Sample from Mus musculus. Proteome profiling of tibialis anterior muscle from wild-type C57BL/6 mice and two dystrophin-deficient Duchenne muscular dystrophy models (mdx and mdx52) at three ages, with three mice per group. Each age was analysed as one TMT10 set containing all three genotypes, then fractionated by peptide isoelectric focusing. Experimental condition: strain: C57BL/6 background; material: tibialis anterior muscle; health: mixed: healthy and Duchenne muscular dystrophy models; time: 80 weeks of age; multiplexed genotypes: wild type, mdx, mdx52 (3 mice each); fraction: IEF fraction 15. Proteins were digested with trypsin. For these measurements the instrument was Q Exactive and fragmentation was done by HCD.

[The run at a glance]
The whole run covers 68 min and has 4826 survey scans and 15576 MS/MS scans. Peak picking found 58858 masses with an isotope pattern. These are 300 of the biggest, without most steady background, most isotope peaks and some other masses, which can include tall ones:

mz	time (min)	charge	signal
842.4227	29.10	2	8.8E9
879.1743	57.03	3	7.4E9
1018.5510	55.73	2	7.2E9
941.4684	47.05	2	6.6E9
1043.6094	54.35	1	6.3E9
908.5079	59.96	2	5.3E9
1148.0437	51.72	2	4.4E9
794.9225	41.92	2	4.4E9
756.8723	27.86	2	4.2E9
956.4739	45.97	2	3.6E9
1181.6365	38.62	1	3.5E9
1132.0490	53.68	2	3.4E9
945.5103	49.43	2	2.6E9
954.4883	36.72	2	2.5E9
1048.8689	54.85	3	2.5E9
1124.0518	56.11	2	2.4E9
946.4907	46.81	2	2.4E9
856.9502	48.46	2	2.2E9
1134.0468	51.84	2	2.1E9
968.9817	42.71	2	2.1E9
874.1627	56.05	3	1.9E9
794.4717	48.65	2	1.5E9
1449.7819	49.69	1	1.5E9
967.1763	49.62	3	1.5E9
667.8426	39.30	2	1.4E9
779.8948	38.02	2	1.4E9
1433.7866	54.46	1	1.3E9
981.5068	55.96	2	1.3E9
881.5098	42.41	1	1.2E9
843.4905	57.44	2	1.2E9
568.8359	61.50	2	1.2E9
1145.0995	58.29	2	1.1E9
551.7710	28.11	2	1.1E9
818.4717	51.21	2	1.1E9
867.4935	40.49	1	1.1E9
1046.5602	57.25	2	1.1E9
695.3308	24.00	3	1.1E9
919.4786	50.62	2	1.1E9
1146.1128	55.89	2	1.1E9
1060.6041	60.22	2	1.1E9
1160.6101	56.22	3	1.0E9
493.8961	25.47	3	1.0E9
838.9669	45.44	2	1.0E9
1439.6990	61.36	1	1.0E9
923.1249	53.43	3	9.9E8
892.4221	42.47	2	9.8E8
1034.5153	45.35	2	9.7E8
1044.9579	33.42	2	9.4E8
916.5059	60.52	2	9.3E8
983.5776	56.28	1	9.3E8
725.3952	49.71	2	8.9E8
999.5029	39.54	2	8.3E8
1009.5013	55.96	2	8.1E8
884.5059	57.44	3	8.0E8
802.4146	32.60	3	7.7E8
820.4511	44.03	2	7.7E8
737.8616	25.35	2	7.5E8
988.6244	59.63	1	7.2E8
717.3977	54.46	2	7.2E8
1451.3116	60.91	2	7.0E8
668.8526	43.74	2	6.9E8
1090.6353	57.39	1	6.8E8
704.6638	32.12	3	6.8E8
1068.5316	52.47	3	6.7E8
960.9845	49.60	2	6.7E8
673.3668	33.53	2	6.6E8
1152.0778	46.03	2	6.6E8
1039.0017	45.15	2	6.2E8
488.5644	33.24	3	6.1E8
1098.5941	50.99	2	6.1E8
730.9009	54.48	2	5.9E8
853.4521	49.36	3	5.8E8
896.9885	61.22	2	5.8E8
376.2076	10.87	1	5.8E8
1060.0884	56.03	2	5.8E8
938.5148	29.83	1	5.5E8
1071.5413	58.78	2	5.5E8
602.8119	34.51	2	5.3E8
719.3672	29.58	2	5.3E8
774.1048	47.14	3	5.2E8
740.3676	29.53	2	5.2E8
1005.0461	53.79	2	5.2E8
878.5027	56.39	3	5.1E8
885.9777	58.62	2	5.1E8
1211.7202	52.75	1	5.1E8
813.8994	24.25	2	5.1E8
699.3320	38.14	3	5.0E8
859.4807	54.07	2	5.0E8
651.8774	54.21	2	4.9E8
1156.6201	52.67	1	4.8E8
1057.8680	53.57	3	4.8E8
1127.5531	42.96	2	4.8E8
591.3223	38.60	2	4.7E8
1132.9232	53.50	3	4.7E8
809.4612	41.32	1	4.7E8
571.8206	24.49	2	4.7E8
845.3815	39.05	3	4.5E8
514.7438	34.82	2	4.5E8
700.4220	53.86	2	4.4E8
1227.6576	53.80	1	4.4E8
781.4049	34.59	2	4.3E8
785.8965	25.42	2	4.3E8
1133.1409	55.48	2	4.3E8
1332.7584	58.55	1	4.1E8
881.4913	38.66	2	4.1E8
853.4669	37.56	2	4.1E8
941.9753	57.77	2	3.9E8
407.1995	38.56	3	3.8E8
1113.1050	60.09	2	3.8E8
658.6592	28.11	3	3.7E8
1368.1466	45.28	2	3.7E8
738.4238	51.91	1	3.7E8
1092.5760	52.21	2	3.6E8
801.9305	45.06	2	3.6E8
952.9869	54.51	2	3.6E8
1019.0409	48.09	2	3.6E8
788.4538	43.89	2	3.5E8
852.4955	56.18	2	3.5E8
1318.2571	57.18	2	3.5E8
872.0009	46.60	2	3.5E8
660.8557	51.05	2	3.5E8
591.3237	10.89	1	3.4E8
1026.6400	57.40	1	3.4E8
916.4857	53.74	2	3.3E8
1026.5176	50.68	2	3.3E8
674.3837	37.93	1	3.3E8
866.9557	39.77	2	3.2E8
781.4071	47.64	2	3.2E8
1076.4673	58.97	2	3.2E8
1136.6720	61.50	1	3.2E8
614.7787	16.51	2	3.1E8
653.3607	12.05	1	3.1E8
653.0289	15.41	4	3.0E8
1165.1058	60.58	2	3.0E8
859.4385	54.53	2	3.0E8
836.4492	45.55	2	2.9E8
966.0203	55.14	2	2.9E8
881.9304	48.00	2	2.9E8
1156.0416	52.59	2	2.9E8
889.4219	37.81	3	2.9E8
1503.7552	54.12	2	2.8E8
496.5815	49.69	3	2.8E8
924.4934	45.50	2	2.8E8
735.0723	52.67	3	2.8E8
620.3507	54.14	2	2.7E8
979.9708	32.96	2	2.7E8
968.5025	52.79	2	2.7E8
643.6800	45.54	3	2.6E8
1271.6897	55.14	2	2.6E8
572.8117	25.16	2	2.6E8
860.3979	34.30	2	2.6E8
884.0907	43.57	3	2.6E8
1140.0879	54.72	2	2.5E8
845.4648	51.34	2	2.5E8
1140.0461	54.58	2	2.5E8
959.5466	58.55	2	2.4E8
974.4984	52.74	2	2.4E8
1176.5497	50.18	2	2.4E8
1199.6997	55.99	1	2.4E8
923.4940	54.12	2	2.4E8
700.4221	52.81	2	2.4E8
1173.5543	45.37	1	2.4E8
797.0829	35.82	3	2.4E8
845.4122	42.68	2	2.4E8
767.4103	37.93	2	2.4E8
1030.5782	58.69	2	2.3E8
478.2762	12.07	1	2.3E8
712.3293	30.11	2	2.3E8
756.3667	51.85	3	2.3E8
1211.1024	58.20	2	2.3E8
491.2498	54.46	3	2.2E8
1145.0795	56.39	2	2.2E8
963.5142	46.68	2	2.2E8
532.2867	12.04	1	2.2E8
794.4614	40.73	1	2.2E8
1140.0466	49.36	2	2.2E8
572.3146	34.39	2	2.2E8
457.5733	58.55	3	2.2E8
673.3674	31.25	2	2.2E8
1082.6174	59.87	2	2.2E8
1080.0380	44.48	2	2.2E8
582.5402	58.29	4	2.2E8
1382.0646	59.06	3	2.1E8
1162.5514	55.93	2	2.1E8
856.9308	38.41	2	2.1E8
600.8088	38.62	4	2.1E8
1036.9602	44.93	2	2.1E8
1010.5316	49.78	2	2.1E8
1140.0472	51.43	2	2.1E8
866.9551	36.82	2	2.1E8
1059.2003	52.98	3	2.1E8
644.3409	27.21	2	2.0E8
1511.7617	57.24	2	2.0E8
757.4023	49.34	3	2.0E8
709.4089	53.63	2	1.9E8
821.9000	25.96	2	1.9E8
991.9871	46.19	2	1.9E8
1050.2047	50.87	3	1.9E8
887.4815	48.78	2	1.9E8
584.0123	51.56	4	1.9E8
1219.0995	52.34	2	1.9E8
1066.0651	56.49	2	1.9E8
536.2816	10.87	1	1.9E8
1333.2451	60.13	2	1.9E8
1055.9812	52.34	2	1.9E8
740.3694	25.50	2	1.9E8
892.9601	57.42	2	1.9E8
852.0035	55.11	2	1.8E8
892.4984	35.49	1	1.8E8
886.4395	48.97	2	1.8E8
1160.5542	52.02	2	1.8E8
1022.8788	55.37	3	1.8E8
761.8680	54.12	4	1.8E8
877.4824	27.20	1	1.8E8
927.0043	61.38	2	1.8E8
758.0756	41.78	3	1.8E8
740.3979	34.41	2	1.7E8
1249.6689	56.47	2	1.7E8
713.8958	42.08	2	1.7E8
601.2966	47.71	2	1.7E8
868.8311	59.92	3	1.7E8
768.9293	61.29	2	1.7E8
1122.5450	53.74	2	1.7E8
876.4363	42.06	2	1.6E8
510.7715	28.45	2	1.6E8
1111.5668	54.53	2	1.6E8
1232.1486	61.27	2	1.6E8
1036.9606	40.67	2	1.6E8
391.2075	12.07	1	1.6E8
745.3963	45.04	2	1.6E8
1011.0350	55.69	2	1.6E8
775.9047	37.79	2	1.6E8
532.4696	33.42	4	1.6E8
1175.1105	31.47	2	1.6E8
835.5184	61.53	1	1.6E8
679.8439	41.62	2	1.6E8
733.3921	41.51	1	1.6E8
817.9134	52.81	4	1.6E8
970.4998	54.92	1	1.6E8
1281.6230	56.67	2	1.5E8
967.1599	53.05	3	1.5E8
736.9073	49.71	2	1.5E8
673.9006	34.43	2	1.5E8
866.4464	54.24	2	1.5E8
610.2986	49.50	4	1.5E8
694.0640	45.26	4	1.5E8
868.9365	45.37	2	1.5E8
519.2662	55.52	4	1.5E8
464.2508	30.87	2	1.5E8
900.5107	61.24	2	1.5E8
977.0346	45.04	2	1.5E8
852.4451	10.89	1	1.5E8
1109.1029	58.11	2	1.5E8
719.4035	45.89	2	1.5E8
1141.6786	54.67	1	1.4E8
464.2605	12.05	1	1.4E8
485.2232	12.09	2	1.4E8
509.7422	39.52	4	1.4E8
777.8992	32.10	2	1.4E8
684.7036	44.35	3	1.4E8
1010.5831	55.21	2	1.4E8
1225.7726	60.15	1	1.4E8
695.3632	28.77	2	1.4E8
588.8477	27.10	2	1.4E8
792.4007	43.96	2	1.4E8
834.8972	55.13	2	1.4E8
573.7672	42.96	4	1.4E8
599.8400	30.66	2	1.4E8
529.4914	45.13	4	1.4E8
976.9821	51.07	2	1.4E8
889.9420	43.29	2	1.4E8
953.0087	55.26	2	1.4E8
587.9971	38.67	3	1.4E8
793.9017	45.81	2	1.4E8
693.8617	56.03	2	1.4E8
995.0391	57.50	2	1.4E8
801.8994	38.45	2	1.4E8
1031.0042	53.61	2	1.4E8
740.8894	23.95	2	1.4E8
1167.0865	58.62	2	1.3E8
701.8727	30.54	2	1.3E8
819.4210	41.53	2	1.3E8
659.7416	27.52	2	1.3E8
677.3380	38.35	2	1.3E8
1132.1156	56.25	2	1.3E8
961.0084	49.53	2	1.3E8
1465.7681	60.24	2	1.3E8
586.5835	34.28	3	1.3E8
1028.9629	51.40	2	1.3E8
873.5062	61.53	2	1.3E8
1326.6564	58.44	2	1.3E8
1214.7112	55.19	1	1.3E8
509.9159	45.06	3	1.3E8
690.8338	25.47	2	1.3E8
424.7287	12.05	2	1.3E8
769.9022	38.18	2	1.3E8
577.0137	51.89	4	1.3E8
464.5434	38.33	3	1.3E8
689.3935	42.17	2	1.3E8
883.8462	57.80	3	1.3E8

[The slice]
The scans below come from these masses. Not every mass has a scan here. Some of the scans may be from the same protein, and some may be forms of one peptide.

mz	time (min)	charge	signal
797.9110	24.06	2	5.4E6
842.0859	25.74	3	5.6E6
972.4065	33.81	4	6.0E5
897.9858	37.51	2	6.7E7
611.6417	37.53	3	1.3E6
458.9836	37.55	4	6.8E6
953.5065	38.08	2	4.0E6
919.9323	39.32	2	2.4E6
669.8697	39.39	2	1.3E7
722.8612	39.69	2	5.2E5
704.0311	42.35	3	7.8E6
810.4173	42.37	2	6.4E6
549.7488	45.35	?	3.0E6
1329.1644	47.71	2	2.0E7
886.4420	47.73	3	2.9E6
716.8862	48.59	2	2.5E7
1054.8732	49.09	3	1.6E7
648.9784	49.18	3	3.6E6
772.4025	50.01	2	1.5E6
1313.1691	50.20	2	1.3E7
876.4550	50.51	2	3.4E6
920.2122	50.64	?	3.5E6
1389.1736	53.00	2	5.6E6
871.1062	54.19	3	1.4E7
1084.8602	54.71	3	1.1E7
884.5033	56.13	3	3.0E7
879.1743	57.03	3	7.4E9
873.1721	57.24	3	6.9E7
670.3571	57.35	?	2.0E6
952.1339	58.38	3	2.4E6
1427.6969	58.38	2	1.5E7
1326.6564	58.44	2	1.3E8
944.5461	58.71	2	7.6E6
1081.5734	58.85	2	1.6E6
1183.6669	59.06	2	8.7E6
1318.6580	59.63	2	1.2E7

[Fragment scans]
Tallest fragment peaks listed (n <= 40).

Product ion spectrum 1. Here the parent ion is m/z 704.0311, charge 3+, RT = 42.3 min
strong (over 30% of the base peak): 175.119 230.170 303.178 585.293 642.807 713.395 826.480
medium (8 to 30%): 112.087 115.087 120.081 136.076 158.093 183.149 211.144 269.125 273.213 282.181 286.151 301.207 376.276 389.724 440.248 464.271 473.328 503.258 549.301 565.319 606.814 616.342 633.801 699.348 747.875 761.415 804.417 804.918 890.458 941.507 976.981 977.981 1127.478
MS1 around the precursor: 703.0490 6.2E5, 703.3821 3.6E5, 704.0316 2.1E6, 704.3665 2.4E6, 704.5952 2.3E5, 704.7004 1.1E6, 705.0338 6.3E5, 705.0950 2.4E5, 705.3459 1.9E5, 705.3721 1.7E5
Peak identities: y1 +R = 175.119; y2 +Q = 303.178; y4 +AE = 503.258; y5 +L = 616.342; y6 +P = 713.395; y7 +L = 826.480; y8 +D = 941.507; b1 +(tmt)-A = 301.207; b2 +Y = 464.271; b3 +T = 565.319; b5²⁺ +GR = 389.724; b8²⁺ +EFD = 585.293; b9²⁺ +D = 642.807; b10²⁺ +L = 699.348; b11²⁺ +P = 747.875; b12²⁺ +L = 804.417; y1-NH3 = 158.093; y2-NH3 = 286.151; b5-NH3 = 761.415; b6-NH3 = 890.458; b9-H2O²⁺ = 633.801; a1 = 273.213; internal LP-CO = 183.149; internal LP = 211.144; internal PLA = 282.181; imm R-NH3 = 112.087; imm F = 120.081; imm Y = 136.076; tag ion = 230.170; b12²⁺ isotope = 804.918
Assignment: (tmt)-AYTGREFDDLPLAEQR (firm, 99%)

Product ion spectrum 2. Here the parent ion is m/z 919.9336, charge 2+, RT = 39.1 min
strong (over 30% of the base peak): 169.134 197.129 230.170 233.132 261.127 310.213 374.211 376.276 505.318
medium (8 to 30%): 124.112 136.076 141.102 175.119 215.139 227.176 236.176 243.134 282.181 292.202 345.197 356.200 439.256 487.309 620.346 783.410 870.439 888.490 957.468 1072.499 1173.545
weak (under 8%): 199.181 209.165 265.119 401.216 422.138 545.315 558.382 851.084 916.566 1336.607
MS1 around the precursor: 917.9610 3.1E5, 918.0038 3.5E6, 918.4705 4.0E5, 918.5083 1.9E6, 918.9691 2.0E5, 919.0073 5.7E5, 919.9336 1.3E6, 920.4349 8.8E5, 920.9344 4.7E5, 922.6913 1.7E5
Peak identities: y1 +K(tmt) = 376.276; y2 +E = 505.318; y3 +D = 620.346; y4 +Y = 783.410; y5 +S = 870.439; y6 +S = 957.468; y7 +D = 1072.499; y8 +T = 1173.545; y9 +Y = 1336.607; b2 +M(ox)L = 261.127; b3 +L = 374.211; y2-H2O = 487.309; b2-CH4SO = 197.129; b3-CH4SO = 310.213; b3-H2O = 356.200; b4-CH4SO = 439.256; a2 = 233.132; internal LL-CO = 199.181; internal LE-CO = 215.139; internal LL = 227.176; internal LE = 243.134; internal YT = 265.119; imm Y = 136.076; tag ion = 230.170
Assignment: M(ox)LLEYTDSSYDEK(tmt) (firm, 99%)

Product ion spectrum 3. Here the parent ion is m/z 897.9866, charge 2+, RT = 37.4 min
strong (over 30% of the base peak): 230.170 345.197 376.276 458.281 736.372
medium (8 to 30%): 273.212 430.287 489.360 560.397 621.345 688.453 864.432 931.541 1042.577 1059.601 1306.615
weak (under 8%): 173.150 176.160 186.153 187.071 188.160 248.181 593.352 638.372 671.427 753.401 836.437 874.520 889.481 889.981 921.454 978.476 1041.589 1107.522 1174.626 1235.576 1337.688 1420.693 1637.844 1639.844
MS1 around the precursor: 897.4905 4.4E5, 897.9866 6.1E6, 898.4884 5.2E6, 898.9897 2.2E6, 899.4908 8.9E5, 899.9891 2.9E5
Peak identities: y1 +K(tmt) = 376.276; y2 +I = 489.360; y3 +A = 560.397; y4 +Q = 688.453; y6 +GE = 874.520; y7 +G = 931.541; y8 +Q = 1059.601; y9 +D = 1174.626; y10 +Y = 1337.688; b1 +(tmt)-D = 345.197; b2 +I = 458.281; b3 +Y = 621.345; b4 +D = 736.372; b5 +Q = 864.432; b6 +G = 921.454; b7 +G = 978.476; b8 +E = 1107.522; b9 +Q = 1235.576; b10 +A = 1306.615; y4-NH3 = 671.427; y8-H2O = 1041.589; y8-NH3 = 1042.577; a2 = 430.287; a3 = 593.352; a5 = 836.437; parent-NH3²⁺ = 889.481; internal GE = 187.071; tag ion = 230.170; parent-NH3²⁺ isotope = 889.981
Assignment: (tmt)-DIYDQGGEQAIK(tmt) (firm, 99%)

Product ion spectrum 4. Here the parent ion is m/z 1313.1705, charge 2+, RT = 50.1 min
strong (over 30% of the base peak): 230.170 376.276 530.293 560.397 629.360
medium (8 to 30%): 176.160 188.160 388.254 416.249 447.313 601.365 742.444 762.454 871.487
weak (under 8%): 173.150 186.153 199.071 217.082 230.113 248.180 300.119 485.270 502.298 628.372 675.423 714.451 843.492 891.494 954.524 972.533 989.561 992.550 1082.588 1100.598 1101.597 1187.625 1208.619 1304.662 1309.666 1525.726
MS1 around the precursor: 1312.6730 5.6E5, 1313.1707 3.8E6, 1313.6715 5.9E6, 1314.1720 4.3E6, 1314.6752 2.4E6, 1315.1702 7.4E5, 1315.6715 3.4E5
Peak identities: y1 +K(tmt) = 376.276; y2 +A = 447.313; y3 +I = 560.397; y4 +D = 675.423; y5 +S = 762.454; y6 +E = 891.494; y7 +T = 992.550; y9 +SE = 1208.619; y10 +T = 1309.666; b1 +(tmt)-W = 416.249; b2 +N = 530.293; b3 +V = 629.360; b4 +L = 742.444; b5 +E = 871.487; b6 +T = 972.533; b7 +Q = 1100.598; b8 +S = 1187.625; b6-H2O = 954.524; b7-H2O = 1082.588; a1 = 388.254; a2 = 502.298; a3 = 601.365; a4 = 714.451; a5 = 843.492; parent-NH3²⁺ = 1304.662; internal SE-H2O = 199.071; internal SE = 217.082; internal TQ = 230.113; tag ion = 230.170; b7 isotope = 1101.597
Assignment: (tmt)-WNVLETQSETSETESDIAK(tmt) (firm, 99%)

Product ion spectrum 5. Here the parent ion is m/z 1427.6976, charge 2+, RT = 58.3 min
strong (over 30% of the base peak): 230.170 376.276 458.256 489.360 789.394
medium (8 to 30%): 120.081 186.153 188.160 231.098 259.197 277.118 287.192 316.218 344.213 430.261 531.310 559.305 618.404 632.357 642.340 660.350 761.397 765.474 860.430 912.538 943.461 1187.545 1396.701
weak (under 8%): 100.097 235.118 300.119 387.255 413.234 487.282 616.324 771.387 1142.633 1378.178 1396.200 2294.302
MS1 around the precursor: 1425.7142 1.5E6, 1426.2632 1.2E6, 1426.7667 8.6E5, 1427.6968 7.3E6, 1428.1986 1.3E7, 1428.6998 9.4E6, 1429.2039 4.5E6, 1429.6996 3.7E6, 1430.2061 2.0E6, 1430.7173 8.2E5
Peak identities: y1 +K(tmt) = 376.276; y2 +I = 489.360; y3 +E = 618.404; y4 +F = 765.474; y5 +F = 912.538; y7 +TE = 1142.633; b1 +(tmt)-G = 287.192; b2 +G = 344.213; b3 +N = 458.256; b4 +T = 559.305; b5 +T = 660.350; b6 +E = 789.394; b7 +A = 860.430; b5-H2O = 642.340; b6-H2O = 771.387; b10-CH4SO = 1187.545; a1 = 259.197; a2 = 316.218; a3 = 430.261; a4 = 531.310; a5 = 632.357; a6 = 761.397; internal TE = 231.098; internal EF = 277.118; imm F = 120.081; tag ion = 230.170
Assignment: (tmt)-GGNTTEAM(ox)EDFTGGVTEFFEIK(tmt) (firm, 99%)

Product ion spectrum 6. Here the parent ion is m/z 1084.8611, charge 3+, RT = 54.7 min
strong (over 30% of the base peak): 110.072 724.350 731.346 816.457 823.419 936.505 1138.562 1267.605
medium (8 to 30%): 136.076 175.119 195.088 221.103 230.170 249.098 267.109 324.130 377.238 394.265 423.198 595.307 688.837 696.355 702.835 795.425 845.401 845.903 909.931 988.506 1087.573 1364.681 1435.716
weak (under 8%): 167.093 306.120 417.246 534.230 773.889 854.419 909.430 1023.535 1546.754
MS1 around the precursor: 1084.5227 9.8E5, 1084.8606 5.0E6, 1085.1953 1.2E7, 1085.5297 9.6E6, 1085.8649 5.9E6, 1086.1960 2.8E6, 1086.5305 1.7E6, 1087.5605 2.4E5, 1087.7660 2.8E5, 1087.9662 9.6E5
Peak identities: y1 +R = 175.119; y3 +LE = 417.246; y7 = 816.457; y9 +GD = 988.506; y10 +V = 1087.573; y13 +GGY = 1364.681; y14 +A = 1435.716; b1 +(tmt)-F = 377.238; b2 +W(diox) = 595.307; b3 +E = 724.350; b4 +V = 823.419; b5 +I = 936.505; b6 +S = 1023.535; b7 +D = 1138.562; b8 +E = 1267.605; b9²⁺ +H = 702.835; b10²⁺ +G = 731.346; b12²⁺ +ID = 845.401; b13²⁺ +Q = 909.430; y15-NH3 = 1546.754; a3 = 696.355; a4 = 795.425; internal HG-CO = 167.093; internal HG = 195.088; internal EH-H2O = 249.098; internal EH = 267.109; internal EHG-H2O = 306.120; internal EHG = 324.130; internal HGID = 423.198; imm H = 110.072; imm Y = 136.076; tag ion = 230.170; b12²⁺ isotope = 845.903; b13²⁺ isotope = 909.931
Assignment: (tmt)-FW(diox)EVISDEHGIDQAGGYVGDSALQLER (good, 90%)

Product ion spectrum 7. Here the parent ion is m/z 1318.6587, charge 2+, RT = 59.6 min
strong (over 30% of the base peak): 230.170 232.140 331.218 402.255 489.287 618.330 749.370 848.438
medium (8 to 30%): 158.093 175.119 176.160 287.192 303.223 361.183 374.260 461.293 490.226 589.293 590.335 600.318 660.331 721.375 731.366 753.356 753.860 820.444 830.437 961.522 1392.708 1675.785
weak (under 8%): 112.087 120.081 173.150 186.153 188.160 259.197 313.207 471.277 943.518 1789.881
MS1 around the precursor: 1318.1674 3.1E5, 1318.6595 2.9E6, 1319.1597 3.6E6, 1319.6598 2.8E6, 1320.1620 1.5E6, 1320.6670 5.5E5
Peak identities: y1 +R = 175.119; y2 +G = 232.140; y3 +E = 361.183; y4 +E = 490.226; y5 +V = 589.293; y6 +A = 660.331; y7 +A = 731.366; y8 +V = 830.437; y9 +I = 943.518; y13 = 1392.708; y16 +AD(-h2o)D = 1675.785; b1 +(tmt)-T = 331.218; b2 +A = 402.255; b3 +S = 489.287; b4 +E = 618.330; b5 +M = 749.370; b6 +V = 848.438; b7 +L = 961.522; y1-NH3 = 158.093; b3-H2O = 471.277; b4-H2O = 600.318; a1 = 303.223; a2 = 374.260; a3 = 461.293; a4 = 590.335; a5 = 721.375; a6 = 820.444; imm R-NH3 = 112.087; imm F = 120.081; tag ion = 230.170
Assignment: (tmt)-TASEMVLAD(-h2o)DNFSTIVAAVEEGR (tentative, 45%); else (tmt)-TASEMVLADD(-h2o)NFSTIVAAVEEGR (tentative, 45%)

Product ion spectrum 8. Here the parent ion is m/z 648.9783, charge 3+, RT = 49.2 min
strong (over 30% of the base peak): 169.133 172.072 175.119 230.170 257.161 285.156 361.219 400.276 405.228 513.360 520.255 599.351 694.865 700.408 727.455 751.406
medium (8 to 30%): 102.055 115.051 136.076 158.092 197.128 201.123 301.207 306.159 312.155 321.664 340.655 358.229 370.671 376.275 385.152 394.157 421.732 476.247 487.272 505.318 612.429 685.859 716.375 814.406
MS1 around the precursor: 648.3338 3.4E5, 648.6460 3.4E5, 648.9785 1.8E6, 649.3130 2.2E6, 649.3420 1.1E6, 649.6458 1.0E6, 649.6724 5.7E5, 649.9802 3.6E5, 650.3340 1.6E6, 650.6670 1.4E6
Peak identities: y1 +R = 175.119; y2 +M = 306.159; y3 +V = 405.228; y4 +D = 520.255; y6 +PV = 716.375; b2 +(tmt)-GA = 358.229; y1-NH3 = 158.092; imm E = 102.055; tag ion = 230.170
Assignment: (tmt)-GAEEM(ox)ETVIPVDVMR with an aluminium ion in place of three protons (+23.958 Da) (unlocalised) (tentative, 40%); else none of these (tentative, 60%)

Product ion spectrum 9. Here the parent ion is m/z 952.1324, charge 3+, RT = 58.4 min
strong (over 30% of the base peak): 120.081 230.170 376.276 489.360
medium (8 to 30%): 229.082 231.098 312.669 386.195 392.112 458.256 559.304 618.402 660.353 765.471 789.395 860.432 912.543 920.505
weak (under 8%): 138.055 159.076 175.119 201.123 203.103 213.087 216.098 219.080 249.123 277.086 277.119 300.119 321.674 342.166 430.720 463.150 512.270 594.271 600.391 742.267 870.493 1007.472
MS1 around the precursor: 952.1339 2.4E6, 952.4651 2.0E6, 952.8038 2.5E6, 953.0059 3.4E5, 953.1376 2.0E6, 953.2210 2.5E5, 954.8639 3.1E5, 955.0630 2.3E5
Same neutral mass as scan 5, in a different charge state and at about the same time. Recurring here: that scan's b5, b6, b7, y1, y2, y3, y4 and y5.
Peak identities: y1 +K(tmt) = 376.276; y2 +I = 489.360; y3 +E = 618.402; y4 +F = 765.471; y5 +F = 912.543; b3 +(tmt)-GGN = 458.256; b4 +T = 559.304; b5 +T = 660.353; b6 +E = 789.395; b7 +A = 860.432; b8 +M(ox) = 1007.472; y3-H2O = 600.391; internal TG = 159.076; internal VT = 201.123; internal TT = 203.103; internal TE-H2O = 213.087; internal NT = 216.098; internal AM(ox) = 219.080; internal TE = 231.098; internal FT = 249.123; internal M(ox)E = 277.086; internal EF = 277.119; internal M(ox)ED = 392.112; internal AM(ox)ED = 463.150; imm F = 120.081; tag ion = 230.170
Assignment: (tmt)-GGNTTEAM(ox)EDFTGGVTEFFEIK(tmt) (firm, 99%)

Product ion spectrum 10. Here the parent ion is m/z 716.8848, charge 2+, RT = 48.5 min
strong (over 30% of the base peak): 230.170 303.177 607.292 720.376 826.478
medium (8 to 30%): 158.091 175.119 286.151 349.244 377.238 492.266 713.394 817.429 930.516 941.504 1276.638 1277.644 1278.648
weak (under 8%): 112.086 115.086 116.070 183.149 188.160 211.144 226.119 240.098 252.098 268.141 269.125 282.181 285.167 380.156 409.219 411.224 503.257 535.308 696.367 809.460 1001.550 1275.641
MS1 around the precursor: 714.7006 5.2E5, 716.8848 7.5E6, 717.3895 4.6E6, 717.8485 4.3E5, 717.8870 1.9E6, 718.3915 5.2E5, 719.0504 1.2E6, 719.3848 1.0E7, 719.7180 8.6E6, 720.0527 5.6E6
Relative to scan 1, this peptide measures about 677.32 Da lighter. The peaks in common include scan 1's y1, y2, y4, y6, y7 and y8.
Peak identities: y1 +R = 175.119; y2 +Q = 303.177; y4 +AE = 503.257; y6 +PL = 713.394; y7 +L = 826.478; y8 +D = 941.504; b1 +(tmt)-F = 377.238; b2 +D = 492.266; b3 +D = 607.292; b4 +L = 720.376; b5 +P = 817.429; b6 +L = 930.516; b7 +A = 1001.550; y1-NH3 = 158.091; y2-H2O = 285.167; y2-NH3 = 286.151; y6-NH3 = 696.367; a1 = 349.244; internal LP-CO = 183.149; internal LP = 211.144; internal PLA = 282.181; internal PLAE = 411.224; imm R-NH3 = 112.086; tag ion = 230.170
Assignment: (tmt)-FDDLPLAEQR (firm, 99%)

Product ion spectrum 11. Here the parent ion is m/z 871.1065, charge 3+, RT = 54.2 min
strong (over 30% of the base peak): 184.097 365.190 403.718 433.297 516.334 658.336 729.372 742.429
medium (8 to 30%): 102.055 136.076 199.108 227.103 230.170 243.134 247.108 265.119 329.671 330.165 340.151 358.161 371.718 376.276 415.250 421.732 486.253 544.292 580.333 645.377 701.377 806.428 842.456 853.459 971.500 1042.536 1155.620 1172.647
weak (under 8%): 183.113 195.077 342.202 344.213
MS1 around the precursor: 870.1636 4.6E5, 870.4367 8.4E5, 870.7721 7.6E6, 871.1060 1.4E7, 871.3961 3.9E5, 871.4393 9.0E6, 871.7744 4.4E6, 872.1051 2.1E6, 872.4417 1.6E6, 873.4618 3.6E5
Peak identities: y1 +K(tmt) = 376.276; y2 +G = 433.297; y3 +M(ox) = 580.333; y5 +PE = 806.428; y5²⁺ = 403.718; b1 +(tmt)-N = 344.213; b2 +A = 415.250; b3 +E = 544.292; b4 +N = 658.336; b5 +A = 729.372; b6 +I = 842.456; b7 +E = 971.500; b8 +A = 1042.536; b9 +L = 1155.620; y3-CH4SO = 516.334; y4-CH4SO = 645.377; y5-CH4SO = 742.429; y5-CH4SO²⁺ = 371.718; a5 = 701.377; internal EP-CO = 199.108; internal EP = 227.103; internal IE = 243.134; internal K(succ)E-CO = 330.165; internal K(succ)E-H2O = 340.151; internal LK(succ) = 342.202; internal K(succ)E = 358.161; imm E = 102.055; imm Y = 136.076; tag ion = 230.170
Assignment: (tmt)-NAENAIEALK(succ)EYEPEM(ox)GK(tmt) with an M+1 precursor (good, 90%)

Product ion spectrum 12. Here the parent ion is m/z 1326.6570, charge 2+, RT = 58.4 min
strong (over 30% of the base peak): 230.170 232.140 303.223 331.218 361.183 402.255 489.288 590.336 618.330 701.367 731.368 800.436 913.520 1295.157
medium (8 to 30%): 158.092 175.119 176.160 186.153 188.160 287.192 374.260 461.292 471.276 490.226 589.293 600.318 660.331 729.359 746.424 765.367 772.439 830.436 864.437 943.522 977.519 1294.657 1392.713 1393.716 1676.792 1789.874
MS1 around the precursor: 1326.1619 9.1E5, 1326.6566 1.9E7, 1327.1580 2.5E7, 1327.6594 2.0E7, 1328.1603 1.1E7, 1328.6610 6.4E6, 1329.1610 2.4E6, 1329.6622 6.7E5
Peak identities: y1 +R = 175.119; y2 +G = 232.140; y3 +E = 361.183; y4 +E = 490.226; y5 +V = 589.293; y6 +A = 660.331; y7 +A = 731.368; y8 +V = 830.436; y9 +I = 943.522; y13 = 1392.713; b1 +(tmt)-T = 331.218; b2 +A = 402.255; b3 +S = 489.288; b4 +E = 618.330; b5 +M(ox) = 765.367; b6 +V = 864.437; b7 +L = 977.519; y1-NH3 = 158.092; b3-H2O = 471.276; b4-H2O = 600.318; b5-CH4SO = 701.367; b6-CH4SO = 800.436; b7-CH4SO = 913.520; a1 = 303.223; a2 = 374.260; a3 = 461.292; a4 = 590.336; parent-CH4SO²⁺ = 1294.657; tag ion = 230.170; parent-CH4SO²⁺ isotope = 1295.157; y13 isotope = 1393.716
Assignment: (tmt)-TASEM(ox)VLAD(-h2o)DNFSTIVAAVEEGR (tentative, 45%); else (tmt)-TASEM(ox)VLADD(-h2o)NFSTIVAAVEEGR (tentative, 45%)

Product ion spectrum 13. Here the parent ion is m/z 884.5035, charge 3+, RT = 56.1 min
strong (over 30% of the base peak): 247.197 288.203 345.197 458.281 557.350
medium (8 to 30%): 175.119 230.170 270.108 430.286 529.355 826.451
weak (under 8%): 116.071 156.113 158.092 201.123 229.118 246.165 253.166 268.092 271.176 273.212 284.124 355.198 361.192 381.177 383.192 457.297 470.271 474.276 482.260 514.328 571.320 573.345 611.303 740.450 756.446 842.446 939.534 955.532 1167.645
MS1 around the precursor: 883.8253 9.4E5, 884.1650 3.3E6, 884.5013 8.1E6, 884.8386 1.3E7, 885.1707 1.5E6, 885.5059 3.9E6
Peak identities: nothing assigned
Assignment: unknown

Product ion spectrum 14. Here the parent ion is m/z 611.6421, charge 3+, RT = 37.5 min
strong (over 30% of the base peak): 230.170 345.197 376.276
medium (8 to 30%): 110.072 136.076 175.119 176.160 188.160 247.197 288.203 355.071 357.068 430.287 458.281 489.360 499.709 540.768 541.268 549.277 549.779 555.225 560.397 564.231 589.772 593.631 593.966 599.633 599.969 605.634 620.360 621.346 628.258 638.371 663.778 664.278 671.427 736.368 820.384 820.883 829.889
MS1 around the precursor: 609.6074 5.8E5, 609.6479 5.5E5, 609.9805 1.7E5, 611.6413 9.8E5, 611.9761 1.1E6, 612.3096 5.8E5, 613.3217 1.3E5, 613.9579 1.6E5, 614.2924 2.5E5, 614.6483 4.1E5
Relative to scan 3, this peptide measures about 37.95 Da heavier. Shared peaks include scan 3's b1, b2, b3, b4, y1, y2 and y3.
Peak identities: y1 +K(tmt) = 376.276; y2 +I = 489.360; y3 +A = 560.397; y8²⁺ = 549.277; b1 +(tmt)-D = 345.197; b2 +I = 458.281; b3 +Y = 621.346; b4 +D = 736.368; y4-NH3 = 671.427; y8-NH3²⁺ = 540.768; a2 = 430.287; parent-H2O³⁺ = 605.634; imm Y = 136.076; tag ion = 230.170
Assignment: (tmt)-DIYDQGGEQAIK(tmt) and a calcium ion in place of two protons (+37.947 Da), position not fixed by the fragments (good, 90%)

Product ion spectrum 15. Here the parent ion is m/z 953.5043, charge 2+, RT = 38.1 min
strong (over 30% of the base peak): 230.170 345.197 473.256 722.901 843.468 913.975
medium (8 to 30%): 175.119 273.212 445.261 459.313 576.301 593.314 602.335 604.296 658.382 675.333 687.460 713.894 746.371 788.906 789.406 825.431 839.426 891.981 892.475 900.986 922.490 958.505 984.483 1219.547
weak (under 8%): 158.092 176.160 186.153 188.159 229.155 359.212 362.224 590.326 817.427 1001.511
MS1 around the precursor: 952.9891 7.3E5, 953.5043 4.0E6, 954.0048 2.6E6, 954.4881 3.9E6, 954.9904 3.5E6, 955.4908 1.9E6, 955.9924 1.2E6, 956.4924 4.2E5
Peak identities: y2 +PL = 229.155; y4 +K(tmt)T = 687.460; b1 +(tmt)-D = 345.197; b2 +Q = 473.256; b3 +M = 604.296; b4 +A = 675.333; b5 +A = 746.371; b9 = 1219.547; b10²⁺ +K(tmt) = 788.906; b11²⁺ +T = 839.426; a2 = 445.261; a3 = 576.301; tag ion = 230.170; b10²⁺ isotope = 789.406
Assignment: (tmt)-DQMAATEQDK(tmt)TPL (firm, 99%)

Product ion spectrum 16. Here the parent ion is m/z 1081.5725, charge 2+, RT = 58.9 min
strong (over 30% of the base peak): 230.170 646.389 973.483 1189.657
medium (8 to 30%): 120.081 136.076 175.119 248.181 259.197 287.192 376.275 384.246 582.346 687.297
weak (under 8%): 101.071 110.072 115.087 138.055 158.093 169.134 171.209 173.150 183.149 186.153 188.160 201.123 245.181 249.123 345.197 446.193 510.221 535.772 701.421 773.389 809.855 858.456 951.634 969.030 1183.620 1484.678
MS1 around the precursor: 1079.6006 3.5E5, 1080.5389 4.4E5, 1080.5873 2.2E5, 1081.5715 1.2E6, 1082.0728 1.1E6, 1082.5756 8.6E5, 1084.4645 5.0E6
Peak identities: y1 +R = 175.119; y6 = 646.389; y11 = 1189.657; b1 +(tmt)-G = 287.192; b2 +P = 384.246; b4 +PT = 582.346; b6 +FE = 858.456; b7 +D = 973.483; b9 +PL = 1183.620; y1-NH3 = 158.093; a1 = 259.197; internal LS = 201.123; internal TF = 249.123; internal PPTFED = 687.297; imm F = 120.081; tag ion = 230.170
Assignment: (tmt)-GPPTFEDPLAFDGLSLTR (good, 90%)

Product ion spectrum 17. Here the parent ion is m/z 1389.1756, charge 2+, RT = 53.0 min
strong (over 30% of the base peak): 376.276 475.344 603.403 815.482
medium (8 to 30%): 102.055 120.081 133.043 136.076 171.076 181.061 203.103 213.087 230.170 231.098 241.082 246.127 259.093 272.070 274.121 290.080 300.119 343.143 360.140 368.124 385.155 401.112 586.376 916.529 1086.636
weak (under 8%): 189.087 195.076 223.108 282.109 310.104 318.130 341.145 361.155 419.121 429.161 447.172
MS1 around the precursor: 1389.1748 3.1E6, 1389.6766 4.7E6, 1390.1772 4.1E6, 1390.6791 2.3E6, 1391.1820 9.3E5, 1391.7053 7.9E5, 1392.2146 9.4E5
Peak identities: y1 +K(tmt) = 376.276; y2 +V = 475.344; y3 +Q = 603.403; y5 +PD = 815.482; y6 +T = 916.529; y8 +GL = 1086.636; b2 +ST = 189.087; b3 +E = 318.130; b4 +E = 447.172; y3-NH3 = 586.376; b2-H2O = 171.076; b3-H2O = 300.119; b4-H2O = 429.161; internal TT = 203.103; internal PD = 213.087; internal TE = 231.098; internal EE-H2O = 241.082; internal C(cam)L-CO = 246.127; internal EE = 259.093; internal EC(cam)-H2O = 272.070; internal C(cam)L = 274.121; internal EC(cam) = 290.080; internal PDQ = 341.145; internal C(cam)LS-H2O = 343.143; internal TEE = 360.140; internal C(cam)LS = 361.155; internal EEC(cam)-H2O = 401.112; internal EEC(cam) = 419.121; imm E = 102.055; imm F = 120.081; imm C(cam) = 133.043; imm Y = 136.076; tag ion = 230.170
Assignment: STEEC(cam)LSYFGVSETTGLTPDQVK(tmt) (good, 90%)

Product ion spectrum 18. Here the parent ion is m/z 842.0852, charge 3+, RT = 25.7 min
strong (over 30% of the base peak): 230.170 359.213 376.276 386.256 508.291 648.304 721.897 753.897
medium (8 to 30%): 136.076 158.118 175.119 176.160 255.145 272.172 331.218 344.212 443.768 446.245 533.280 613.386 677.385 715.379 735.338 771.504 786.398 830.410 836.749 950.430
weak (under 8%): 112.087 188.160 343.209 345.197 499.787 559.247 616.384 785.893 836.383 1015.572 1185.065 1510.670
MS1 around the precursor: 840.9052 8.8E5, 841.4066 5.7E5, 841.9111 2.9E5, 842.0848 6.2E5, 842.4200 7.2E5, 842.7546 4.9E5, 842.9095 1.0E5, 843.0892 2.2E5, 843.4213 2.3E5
Peak identities: y1 +R = 175.119; y2 +P = 272.172; y3 +A = 343.209; y5 +AK(tmt) = 771.504; y5²⁺ = 386.256; y6²⁺ +D = 443.768; y7 +E = 1015.572; y7²⁺ = 508.291; b1 +(tmt)-E = 359.213; b2 +S = 446.245; b3 +S = 533.280; b4 +D = 648.304; b5 +S = 735.338; b6 +T = 836.383; b7 +N = 950.430; y2-NH3 = 255.145; a1 = 331.218; imm R-NH3 = 112.087; tag ion = 230.170
Assignment: (tmt)-ESSDSTNTTIEDEDAK(tmt)APR (firm, 99%)

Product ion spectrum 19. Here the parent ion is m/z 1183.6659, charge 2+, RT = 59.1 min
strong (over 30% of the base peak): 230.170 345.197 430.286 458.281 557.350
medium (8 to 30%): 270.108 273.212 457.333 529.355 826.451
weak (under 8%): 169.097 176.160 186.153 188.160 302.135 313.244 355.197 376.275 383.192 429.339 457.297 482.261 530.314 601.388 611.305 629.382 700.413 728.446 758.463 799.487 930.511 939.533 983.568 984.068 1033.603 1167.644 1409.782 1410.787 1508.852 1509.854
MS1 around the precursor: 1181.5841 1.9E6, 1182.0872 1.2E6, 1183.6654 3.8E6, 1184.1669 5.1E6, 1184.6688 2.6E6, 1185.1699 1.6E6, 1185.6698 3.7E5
Peak identities: y3 +PAD = 302.135; y5 +K(tmt)V = 758.463; y7 +GD = 930.511; b1 +(tmt)-D = 345.197; b2 +I = 458.281; b3 +V = 557.350; b6 +PGD = 826.451; b7 +I = 939.533; b9 +VE = 1167.644; b15²⁺ = 983.568; y4-H2O = 383.192; y12-H2O = 1409.782; a2 = 430.286; a3 = 529.355; internal PA = 169.097; internal PGD = 270.108; internal K(tmt)V-CO = 429.339; internal K(tmt)V = 457.333; internal PGDIV = 482.261; internal GDK(tmt) = 530.314; internal PGDIVE = 611.305; internal VGDK(tmt) = 629.382; tag ion = 230.170; b15²⁺ isotope = 984.068; y12-H2O isotope = 1410.787
Assignment: (tmt)-DIVPGDIVEVAVGDK(tmt)VPAD (firm, 99%)

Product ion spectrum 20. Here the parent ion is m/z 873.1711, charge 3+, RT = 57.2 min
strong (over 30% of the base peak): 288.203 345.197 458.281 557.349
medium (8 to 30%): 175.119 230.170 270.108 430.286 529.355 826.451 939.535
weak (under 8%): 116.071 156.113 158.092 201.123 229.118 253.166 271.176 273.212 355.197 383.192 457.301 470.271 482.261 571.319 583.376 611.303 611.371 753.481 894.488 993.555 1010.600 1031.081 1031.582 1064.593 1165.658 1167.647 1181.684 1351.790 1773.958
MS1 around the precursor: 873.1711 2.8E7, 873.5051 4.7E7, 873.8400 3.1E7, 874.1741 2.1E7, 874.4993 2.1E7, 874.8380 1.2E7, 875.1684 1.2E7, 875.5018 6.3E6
Against scan 19, the neutral mass is about 251.17 Da heavier. Shared peaks include scan 19's b1, b2, b3, b6, b7 and b9. Moved by the same mass: that scan's y7 to 1181.684 (y9 here).
Peak identities: y1 +R = 175.119; y2 +I = 288.203; y5 +PAD = 571.319; y9 = 1181.684; y11 +AV = 1351.790; y18²⁺ = 1031.081; b1 +(tmt)-D = 345.197; b2 +I = 458.281; b3 +V = 557.349; b6 +PGD = 826.451; b7 +I = 939.535; b9 +VE = 1167.647; b19²⁺ = 1165.658; y1-NH3 = 158.092; y2-NH3 = 271.176; a2 = 430.286; a3 = 529.355; internal DI-CO = 201.123; internal DI = 229.118; internal PGD = 270.108; internal PGDI = 383.192; internal PGDIV = 482.261; internal PGDIVE = 611.303; internal VGD(-h2o)K(tmt) = 611.371; tag ion = 230.170; y18²⁺ isotope = 1031.582
Assignment: (tmt)-DIVPGDIVEVAVGD(-h2o)K(tmt)VPADIR (fair, 65%); else (tmt)-DIVPGDIVEVAVGD(-h2o)K(tmt)VPADLR (speculative, 20%); else none of these (speculative, 15%)

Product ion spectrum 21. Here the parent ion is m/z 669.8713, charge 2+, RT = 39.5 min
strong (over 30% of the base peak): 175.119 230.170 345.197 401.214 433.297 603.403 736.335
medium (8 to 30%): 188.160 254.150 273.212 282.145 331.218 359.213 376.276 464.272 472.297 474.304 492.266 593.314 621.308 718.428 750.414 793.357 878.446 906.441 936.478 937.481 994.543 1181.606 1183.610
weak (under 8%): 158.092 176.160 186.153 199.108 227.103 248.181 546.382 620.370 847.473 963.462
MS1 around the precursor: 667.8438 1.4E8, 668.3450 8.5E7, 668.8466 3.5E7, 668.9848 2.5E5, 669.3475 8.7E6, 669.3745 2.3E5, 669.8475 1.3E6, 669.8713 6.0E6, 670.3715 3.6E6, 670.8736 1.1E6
Peak identities: y1 +K(tmt) = 376.276; y2 +G = 433.297; y3 +I = 546.382; y4 +G = 603.403; y5 +D = 718.428; y6 +E = 847.473; y7 +F = 994.543; b1 +(tmt)-D = 345.197; b2 +F = 492.266; b3 +E = 621.308; b4 +D = 736.335; b5 +G = 793.357; b6 +I = 906.441; b7 +G = 963.462; a2 = 464.272; a3 = 593.314; a6 = 878.446; tag ion = 230.170
Assignment: (tmt)-DFEDGIGK(tmt) (firm, 99%)

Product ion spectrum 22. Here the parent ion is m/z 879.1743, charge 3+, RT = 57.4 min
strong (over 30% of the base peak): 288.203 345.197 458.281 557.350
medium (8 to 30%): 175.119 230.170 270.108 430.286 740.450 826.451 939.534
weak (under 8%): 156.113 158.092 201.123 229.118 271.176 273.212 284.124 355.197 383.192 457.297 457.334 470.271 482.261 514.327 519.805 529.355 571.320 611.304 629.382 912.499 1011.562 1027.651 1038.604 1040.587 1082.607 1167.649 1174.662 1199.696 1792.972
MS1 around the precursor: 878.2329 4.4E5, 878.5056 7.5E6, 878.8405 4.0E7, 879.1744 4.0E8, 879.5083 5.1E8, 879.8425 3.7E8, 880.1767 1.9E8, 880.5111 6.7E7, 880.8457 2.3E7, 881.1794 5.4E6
Peak identities: y1 +R = 175.119; y2 +I = 288.203; y5 +PAD = 571.320; y7 +K(tmt)V = 1027.651; y7²⁺ = 514.327; y9 +GD = 1199.696; b1 +(tmt)-D = 345.197; b2 +I = 458.281; b3 +V = 557.350; b6 +PGD = 826.451; b7 +I = 939.534; b8 +V = 1038.604; b9 +E = 1167.649; b19²⁺ = 1174.662; y1-NH3 = 158.092; y2-NH3 = 271.176; a2 = 430.286; a3 = 529.355; internal DI-CO = 201.123; internal DI = 229.118; internal PGD = 270.108; internal PAD = 284.124; internal PGDI = 383.192; internal K(tmt)V = 457.334; internal PGDIV = 482.261; internal PGDIVE = 611.304; internal VGDK(tmt) = 629.382; tag ion = 230.170
Assignment: (tmt)-DIVPGDIVEVAVGDK(tmt)VPADIR (tentative, 50%); else (tmt)-DIVPGDIVEVAVGDK(tmt)VPADLR (tentative, 50%)

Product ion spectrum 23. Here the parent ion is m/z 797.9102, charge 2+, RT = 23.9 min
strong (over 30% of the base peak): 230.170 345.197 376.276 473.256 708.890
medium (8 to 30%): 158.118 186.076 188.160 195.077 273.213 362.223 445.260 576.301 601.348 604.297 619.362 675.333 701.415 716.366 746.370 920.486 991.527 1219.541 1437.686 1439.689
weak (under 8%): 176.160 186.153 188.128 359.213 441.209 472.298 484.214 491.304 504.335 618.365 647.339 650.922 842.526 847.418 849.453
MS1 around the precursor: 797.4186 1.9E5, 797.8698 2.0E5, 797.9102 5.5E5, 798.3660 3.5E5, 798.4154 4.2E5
Compared with scan 15, the neutral mass is about 311.19 Da lighter. The peaks in common include that scan's b1, b2, b3, b4, b5 and b9. Shifted by that mass: scan 15's y4 to 376.276 (y1 here).
Peak identities: y1 +K(tmt) = 376.276; y2 +D = 491.304; y3 +Q = 619.362; y5 +TE = 849.453; y6 +A = 920.486; y7 +A = 991.527; b1 +(tmt)-D = 345.197; b2 +Q = 473.256; b3 +M = 604.297; b4 +A = 675.333; b5 +A = 746.370; b6 +T = 847.418; b9 +EQD = 1219.541; y3-H2O = 601.348; a2 = 445.260; a3 = 576.301; a4 = 647.339; tag ion = 230.170
Assignment: (tmt)-DQMAATEQDK(tmt) (firm, 99%)

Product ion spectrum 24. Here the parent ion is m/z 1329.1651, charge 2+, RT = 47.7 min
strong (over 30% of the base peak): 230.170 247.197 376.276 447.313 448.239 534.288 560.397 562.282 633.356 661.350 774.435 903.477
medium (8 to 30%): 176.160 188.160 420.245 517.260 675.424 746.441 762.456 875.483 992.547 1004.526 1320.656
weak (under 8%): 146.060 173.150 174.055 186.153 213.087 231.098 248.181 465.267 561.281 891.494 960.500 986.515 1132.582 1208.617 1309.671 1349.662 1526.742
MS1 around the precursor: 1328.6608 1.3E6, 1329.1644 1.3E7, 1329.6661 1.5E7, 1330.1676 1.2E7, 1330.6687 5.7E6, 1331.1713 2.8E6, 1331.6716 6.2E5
Against scan 4, this peptide measures about 31.99 Da heavier. Recurring here: scan 4's y2, y3, y4, y5, y6, y7, y9 and y10. Moved by the same mass: scan 4's b1 to 448.239, b2 to 562.282, b3 to 661.350, b4 to 774.435, b5 to 903.477.
Peak identities: y1 +K(tmt) = 376.276; y2 +A = 447.313; y3 +I = 560.397; y4 +D = 675.424; y5 +S = 762.456; y6 +E = 891.494; y7 +T = 992.547; y9 +SE = 1208.617; y10 +T = 1309.671; b1 +(tmt)-W(diox) = 448.239; b2 +N = 562.282; b3 +V = 661.350; b4 +L = 774.435; b5 +E = 903.477; b6 +T = 1004.526; b7 +Q = 1132.582; b6-H2O = 986.515; a1 = 420.245; a2 = 534.288; a3 = 633.356; a4 = 746.441; a5 = 875.483; parent-NH3²⁺ = 1320.656; internal ET-H2O = 213.087; internal ET = 231.098; tag ion = 230.170
Assignment: (tmt)-W(diox)NVLETQSETSETESDIAK(tmt) (good, 90%)

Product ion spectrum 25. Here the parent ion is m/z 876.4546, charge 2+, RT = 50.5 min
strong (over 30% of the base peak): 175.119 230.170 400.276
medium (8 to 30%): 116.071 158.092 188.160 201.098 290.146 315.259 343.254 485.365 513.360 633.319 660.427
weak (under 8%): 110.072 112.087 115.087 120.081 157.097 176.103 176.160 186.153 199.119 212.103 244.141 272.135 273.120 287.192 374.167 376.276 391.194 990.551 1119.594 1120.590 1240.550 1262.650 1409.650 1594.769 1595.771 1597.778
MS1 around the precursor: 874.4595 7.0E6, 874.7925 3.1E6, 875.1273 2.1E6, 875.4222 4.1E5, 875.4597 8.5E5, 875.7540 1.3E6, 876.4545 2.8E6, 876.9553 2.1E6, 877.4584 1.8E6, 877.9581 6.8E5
Peak identities: y1 +R = 175.119; y2 +D = 290.146; y3 +T = 391.194; y5 +E(me)V = 633.319; y12 = 1409.650; b1 +(tmt)-I = 343.254; b2 +G = 400.276; b3 +I = 513.360; b4 +F = 660.427; b7 +SEN = 990.551; b8 +E = 1119.594; b9 +E(me) = 1262.650; y1-NH3 = 158.092; y2-H2O = 272.135; y2-NH3 = 273.120; y3-NH3 = 374.167; a1 = 315.259; a3 = 485.365; imm R-NH3 = 112.087; imm F = 120.081; tag ion = 230.170; b8 isotope = 1120.590
Assignment: (tmt)-IGIFSENEE(me)VTDR (good, 90%)

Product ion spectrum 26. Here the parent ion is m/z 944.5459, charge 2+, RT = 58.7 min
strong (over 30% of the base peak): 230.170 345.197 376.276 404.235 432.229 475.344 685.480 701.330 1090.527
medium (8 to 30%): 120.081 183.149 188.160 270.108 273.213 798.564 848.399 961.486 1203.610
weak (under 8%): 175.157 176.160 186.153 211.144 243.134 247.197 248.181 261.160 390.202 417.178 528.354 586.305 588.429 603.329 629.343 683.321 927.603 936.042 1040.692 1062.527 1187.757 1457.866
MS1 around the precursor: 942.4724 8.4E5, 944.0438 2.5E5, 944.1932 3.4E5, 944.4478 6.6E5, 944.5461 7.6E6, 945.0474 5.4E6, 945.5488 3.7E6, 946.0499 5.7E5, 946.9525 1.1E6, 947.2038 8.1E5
Peak identities: y1 +K(tmt) = 376.276; y2 +V = 475.344; y3 +I = 588.429; y4 +P = 685.480; y5 +L = 798.564; y6 +E = 927.603; y7 +L = 1040.692; y8 +F = 1187.757; b1 +(tmt)-D = 345.197; b2 +S = 432.229; b4 +PG = 586.305; b5 +D = 701.330; b6 +F = 848.399; b7 +L = 961.486; b8 +E = 1090.527; b9 +L = 1203.610; b5-H2O = 683.321; a2 = 404.235; a8 = 1062.527; internal LP-CO = 183.149; internal LP = 211.144; internal LE = 243.134; internal FL = 261.160; internal PGD = 270.108; internal FLE = 390.202; internal PGDF = 417.178; imm F = 120.081; tag ion = 230.170
Assignment: (tmt)-DSPGDFLELPIVK(tmt) (firm, 99%)

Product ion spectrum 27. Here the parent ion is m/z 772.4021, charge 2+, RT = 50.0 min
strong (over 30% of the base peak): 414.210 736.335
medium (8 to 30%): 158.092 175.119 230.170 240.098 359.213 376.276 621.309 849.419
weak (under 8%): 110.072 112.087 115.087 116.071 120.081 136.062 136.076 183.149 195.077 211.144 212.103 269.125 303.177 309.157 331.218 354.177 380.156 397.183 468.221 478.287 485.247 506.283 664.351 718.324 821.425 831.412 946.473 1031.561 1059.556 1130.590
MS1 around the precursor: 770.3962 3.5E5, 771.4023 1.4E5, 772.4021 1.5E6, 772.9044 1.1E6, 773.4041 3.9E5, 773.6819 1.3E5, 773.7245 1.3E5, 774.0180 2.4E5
Peak identities: y1 +R = 175.119; y2 +Q = 303.177; y3 +E(-h2o) = 414.210; y4 +A = 485.247; b1 +(tmt)-E = 359.213; b2 +F = 506.283; b3 +D = 621.309; b4 +D = 736.335; b5 +L = 849.419; b6 +P = 946.473; b7 +L = 1059.556; b8 +A = 1130.590; y1-NH3 = 158.092; y3-NH3 = 397.183; y4-NH3 = 468.221; b4-H2O = 718.324; b5-H2O = 831.412; a1 = 331.218; a2 = 478.287; a5 = 821.425; a7 = 1031.561; internal LP-CO = 183.149; internal LP = 211.144; internal E(-h2o)Q-CO = 212.103; internal E(-h2o)Q = 240.098; imm R-NH3 = 112.087; imm F = 120.081; tag ion = 230.170
Assignment: (tmt)-EFDDLPLAE(-h2o)QR (good, 90%)

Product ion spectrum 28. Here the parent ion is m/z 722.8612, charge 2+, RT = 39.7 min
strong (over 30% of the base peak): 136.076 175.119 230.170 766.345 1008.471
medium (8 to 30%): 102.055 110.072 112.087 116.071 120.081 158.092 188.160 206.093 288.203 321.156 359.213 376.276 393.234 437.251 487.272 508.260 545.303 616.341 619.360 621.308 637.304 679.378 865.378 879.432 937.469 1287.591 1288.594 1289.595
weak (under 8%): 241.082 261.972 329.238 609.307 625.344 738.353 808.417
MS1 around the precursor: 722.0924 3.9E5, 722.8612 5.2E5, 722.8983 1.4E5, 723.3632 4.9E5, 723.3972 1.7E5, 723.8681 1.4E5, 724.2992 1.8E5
Peak identities: y1 +R = 175.119; y3 +VY = 437.251; y5 +IE = 679.378; y6 +E = 808.417; y7 +E = 937.469; b1 +(tmt)-Y = 393.234; b2 +D = 508.260; b3 +E = 637.304; b4 +E = 766.345; b5 +I = 879.432; b6 +E = 1008.471; y1-NH3 = 158.092; y2-NH3 = 321.156; a3 = 609.307; a4 = 738.353; imm E = 102.055; imm R-NH3 = 112.087; imm Y = 136.076; tag ion = 230.170
Assignment: (tmt)-YDEEIEVYR (firm, 99%)

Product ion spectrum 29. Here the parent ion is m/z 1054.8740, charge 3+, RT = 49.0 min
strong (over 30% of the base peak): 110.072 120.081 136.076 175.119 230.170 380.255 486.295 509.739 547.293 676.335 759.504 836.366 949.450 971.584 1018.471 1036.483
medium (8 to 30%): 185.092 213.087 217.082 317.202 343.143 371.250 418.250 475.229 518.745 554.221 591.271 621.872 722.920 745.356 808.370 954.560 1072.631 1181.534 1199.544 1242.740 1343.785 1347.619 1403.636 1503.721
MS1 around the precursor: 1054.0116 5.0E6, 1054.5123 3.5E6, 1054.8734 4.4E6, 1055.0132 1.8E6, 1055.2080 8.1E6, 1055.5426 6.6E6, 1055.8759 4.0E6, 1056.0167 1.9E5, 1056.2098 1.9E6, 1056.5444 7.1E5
Peak identities: y1 +R = 175.119; y4 +QVK(tmt) = 759.504; y4²⁺ = 380.255; y6 +PD = 971.584; y6²⁺ = 486.295; y7 +T = 1072.631; y9 +GL = 1242.740; y9²⁺ = 621.872; y10 +T = 1343.785; y11²⁺ +T = 722.920; b1 +(tmt)-S = 317.202; b2 +T = 418.250; b3 +E = 547.293; b4 +E = 676.335; b5 +C(cam) = 836.366; b6 +L = 949.450; b7 +S = 1036.483; b8 +Y = 1199.544; b10 +FG = 1403.636; y6-NH3 = 954.560; b7-H2O = 1018.471; b8-H2O = 1181.534; a5 = 808.370; internal PD-CO = 185.092; internal PD = 213.087; internal SE = 217.082; imm F = 120.081; imm Y = 136.076; tag ion = 230.170
Assignment: (tmt)-STEEC(cam)LSYFGVSETTGLTPDQVK(tmt)R (firm, 99%)

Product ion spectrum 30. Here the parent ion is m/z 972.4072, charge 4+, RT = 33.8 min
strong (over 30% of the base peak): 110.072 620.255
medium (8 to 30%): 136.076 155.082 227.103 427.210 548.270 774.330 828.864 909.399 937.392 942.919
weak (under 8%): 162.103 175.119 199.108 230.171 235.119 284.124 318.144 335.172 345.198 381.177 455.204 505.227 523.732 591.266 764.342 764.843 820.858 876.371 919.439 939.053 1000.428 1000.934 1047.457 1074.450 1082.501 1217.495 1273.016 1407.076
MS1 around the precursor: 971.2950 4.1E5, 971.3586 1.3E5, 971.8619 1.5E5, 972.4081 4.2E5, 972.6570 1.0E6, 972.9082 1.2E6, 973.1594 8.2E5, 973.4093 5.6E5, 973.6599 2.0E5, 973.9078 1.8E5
Peak identities: y1 +R = 175.119; y5 = 591.266; y9 = 919.439; y10 +Y = 1082.501; y13²⁺ +C(cam)RE = 764.342; y14²⁺ +E = 828.864; y16²⁺ +ID = 942.919; y17²⁺ +D = 1000.428; y25²⁺ = 1407.076; b1 +(tmt)-D = 345.198; b2 +C(cam) = 505.227; b3 +D = 620.255; b5 +PG = 774.330; b6 +Y = 937.392; b7 +H = 1074.450; a6 = 909.399; internal PG = 155.082; internal PE-CO = 199.108; internal PE = 227.103; internal HP = 235.119; internal GPE = 284.124; internal PGY = 318.144; internal PGPE = 381.177; internal PGYH = 455.204; imm H = 110.072; imm Y = 136.076; tag ion = 230.171; y13²⁺ isotope = 764.843
Assignment: (tmt)-DC(cam)DPGYHPGPEGTC(cam)DDIDEC(cam)REYGSAIC(cam)GAQR (good, 90%)

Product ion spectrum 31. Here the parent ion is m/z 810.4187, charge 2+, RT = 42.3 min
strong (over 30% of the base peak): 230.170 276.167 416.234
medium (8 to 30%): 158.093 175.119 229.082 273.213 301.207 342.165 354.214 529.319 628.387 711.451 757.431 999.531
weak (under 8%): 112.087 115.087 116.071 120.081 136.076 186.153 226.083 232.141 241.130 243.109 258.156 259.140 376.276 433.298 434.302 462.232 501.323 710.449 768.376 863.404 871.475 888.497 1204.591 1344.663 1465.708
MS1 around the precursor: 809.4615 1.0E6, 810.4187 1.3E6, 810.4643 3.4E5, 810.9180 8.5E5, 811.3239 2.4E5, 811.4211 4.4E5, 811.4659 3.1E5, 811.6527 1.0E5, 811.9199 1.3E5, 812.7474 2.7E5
Peak identities: y1 +R = 175.119; y2 +T = 276.167; y7 = 863.404; y10 +IVE = 1204.591; b1 +(tmt)-A = 301.207; b2 +D = 416.234; b3 +I = 529.319; b4 +V = 628.387; b5 +E = 757.431; b6 +N = 871.475; b7 +Q = 999.531; b10 +VMD = 1344.663; y1-NH3 = 158.093; y2-H2O = 258.156; y2-NH3 = 259.140; a1 = 273.213; a3 = 501.323; internal NQ = 243.109; imm R-NH3 = 112.087; tag ion = 230.170
Assignment: (tmt)-ADIVENQVMDTR (firm, 99%)

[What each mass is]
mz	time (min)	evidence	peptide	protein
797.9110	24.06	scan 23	(tmt)-DQMAATEQDK(tmt)	Atp2a1
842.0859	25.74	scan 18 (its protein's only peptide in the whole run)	(tmt)-ESSDSTNTTIEDEDAK(tmt)APR	Camk2b (rests on one peptide)
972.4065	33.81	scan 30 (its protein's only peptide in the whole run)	(tmt)-DC(cam)DPGYHPGPEGTC(cam)DDIDEC(cam)REYGSAIC(cam)GAQR	Ltbp4 (rests on one peptide)
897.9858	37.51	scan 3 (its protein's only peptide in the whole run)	(tmt)-DIYDQGGEQAIK(tmt)	Dnaja4 (rests on one peptide)
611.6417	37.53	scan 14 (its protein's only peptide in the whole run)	(tmt)-DIYDQGGEQAIK(tmt) with a calcium ion in place of two protons (+37.947 Da); the site is not settled	Dnaja4 (rests on one peptide)
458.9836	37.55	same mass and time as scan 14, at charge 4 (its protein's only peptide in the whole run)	(tmt)-DIYDQGGEQAIK(tmt) plus a calcium ion in place of two protons (+37.947 Da), site not determined	Dnaja4 (rests on one peptide)
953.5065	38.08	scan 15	(tmt)-DQMAATEQDK(tmt)TPL	Atp2a1
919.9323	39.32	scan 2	M(ox)LLEYTDSSYDEK(tmt)	Gstm1
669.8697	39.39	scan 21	(tmt)-DFEDGIGK(tmt)	Cpt2
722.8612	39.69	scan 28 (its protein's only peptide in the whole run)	(tmt)-YDEEIEVYR	Tmem201 (rests on one peptide)
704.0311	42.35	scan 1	(tmt)-AYTGREFDDLPLAEQR	Atp2a1
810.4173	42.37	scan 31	(tmt)-ADIVENQVMDTR	Gstm1
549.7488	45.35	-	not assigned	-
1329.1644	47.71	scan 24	(tmt)-W(diox)NVLETQSETSETESDIAK(tmt)	Ppp1r3a
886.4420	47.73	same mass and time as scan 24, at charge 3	(tmt)-W(diox)NVLETQSETSETESDIAK(tmt)	Ppp1r3a
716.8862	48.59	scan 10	(tmt)-FDDLPLAEQR	Atp2a1
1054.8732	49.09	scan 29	(tmt)-STEEC(cam)LSYFGVSETTGLTPDQVK(tmt)R	Atp2a1
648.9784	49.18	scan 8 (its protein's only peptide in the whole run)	(tmt)-GAEEM(ox)ETVIPVDVMR with an aluminium ion in place of three protons (+23.958 Da) (unlocalised) (only a guess)	Park7, if the peptide is right (rests on one peptide)
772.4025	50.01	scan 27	(tmt)-EFDDLPLAE(-h2o)QR	Atp2a1
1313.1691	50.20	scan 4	(tmt)-WNVLETQSETSETESDIAK(tmt)	Ppp1r3a
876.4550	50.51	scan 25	(tmt)-IGIFSENEE(me)VTDR	Atp2a1
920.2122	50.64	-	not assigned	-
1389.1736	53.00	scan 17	STEEC(cam)LSYFGVSETTGLTPDQVK(tmt)	Atp2a1
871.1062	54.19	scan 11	(tmt)-NAENAIEALK(succ)EYEPEM(ox)GK(tmt) with an M+1 precursor	Atp2a1 (or a close relative)
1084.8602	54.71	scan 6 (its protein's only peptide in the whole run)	(tmt)-FW(diox)EVISDEHGIDQAGGYVGDSALQLER	Tubb6 (rests on one peptide)
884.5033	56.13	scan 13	not assigned	-
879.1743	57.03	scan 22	(tmt)-DIVPGDIVEVAVGDK(tmt)VPADIR (I or L uncertain)	Atp2a1 (or a close relative)
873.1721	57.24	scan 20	(tmt)-DIVPGDIVEVAVGD(-h2o)K(tmt)VPADIR (I or L uncertain)	Atp2a1 (or a close relative)
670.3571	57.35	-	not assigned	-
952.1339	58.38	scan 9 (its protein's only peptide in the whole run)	(tmt)-GGNTTEAM(ox)EDFTGGVTEFFEIK(tmt)	Capn3 (rests on one peptide)
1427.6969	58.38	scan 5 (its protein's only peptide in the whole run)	(tmt)-GGNTTEAM(ox)EDFTGGVTEFFEIK(tmt)	Capn3 (rests on one peptide)
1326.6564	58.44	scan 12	(tmt)-TASEM(ox)VLAD(-h2o)DNFSTIVAAVEEGR (site uncertain)	Atp2a1 (or a close relative)
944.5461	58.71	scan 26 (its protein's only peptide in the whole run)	(tmt)-DSPGDFLELPIVK(tmt)	Nup98 (rests on one peptide)
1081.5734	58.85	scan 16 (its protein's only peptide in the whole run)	(tmt)-GPPTFEDPLAFDGLSLTR	Evi5l (rests on one peptide)
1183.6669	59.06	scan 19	(tmt)-DIVPGDIVEVAVGDK(tmt)VPAD	Atp2a1 (or a close relative)
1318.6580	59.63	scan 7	(tmt)-TASEMVLAD(-h2o)DNFSTIVAAVEEGR (site uncertain)	Atp2a1 (or a close relative)

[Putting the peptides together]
- Scans 1, 7, 10, 11, 12, 15, 17, 19, 20, 22, 23, 25, 27 and 29: 12 peptides of Sarcoplasmic/endoplasmic reticulum calcium ATPase 1 (Atp2a1, Q8R429). These scans cover residues 8-31, 111-128, 144-164, 237-249, 639-667 and 729-751 of its 994 residues. 4 of the peptides could also come from a close relative.
- Scans 2 and 31: 2 peptides of Glutathione S-transferase Mu 1 (Gstm1, P10649). These scans cover residues 19-31 and 97-108 of its 218 residues.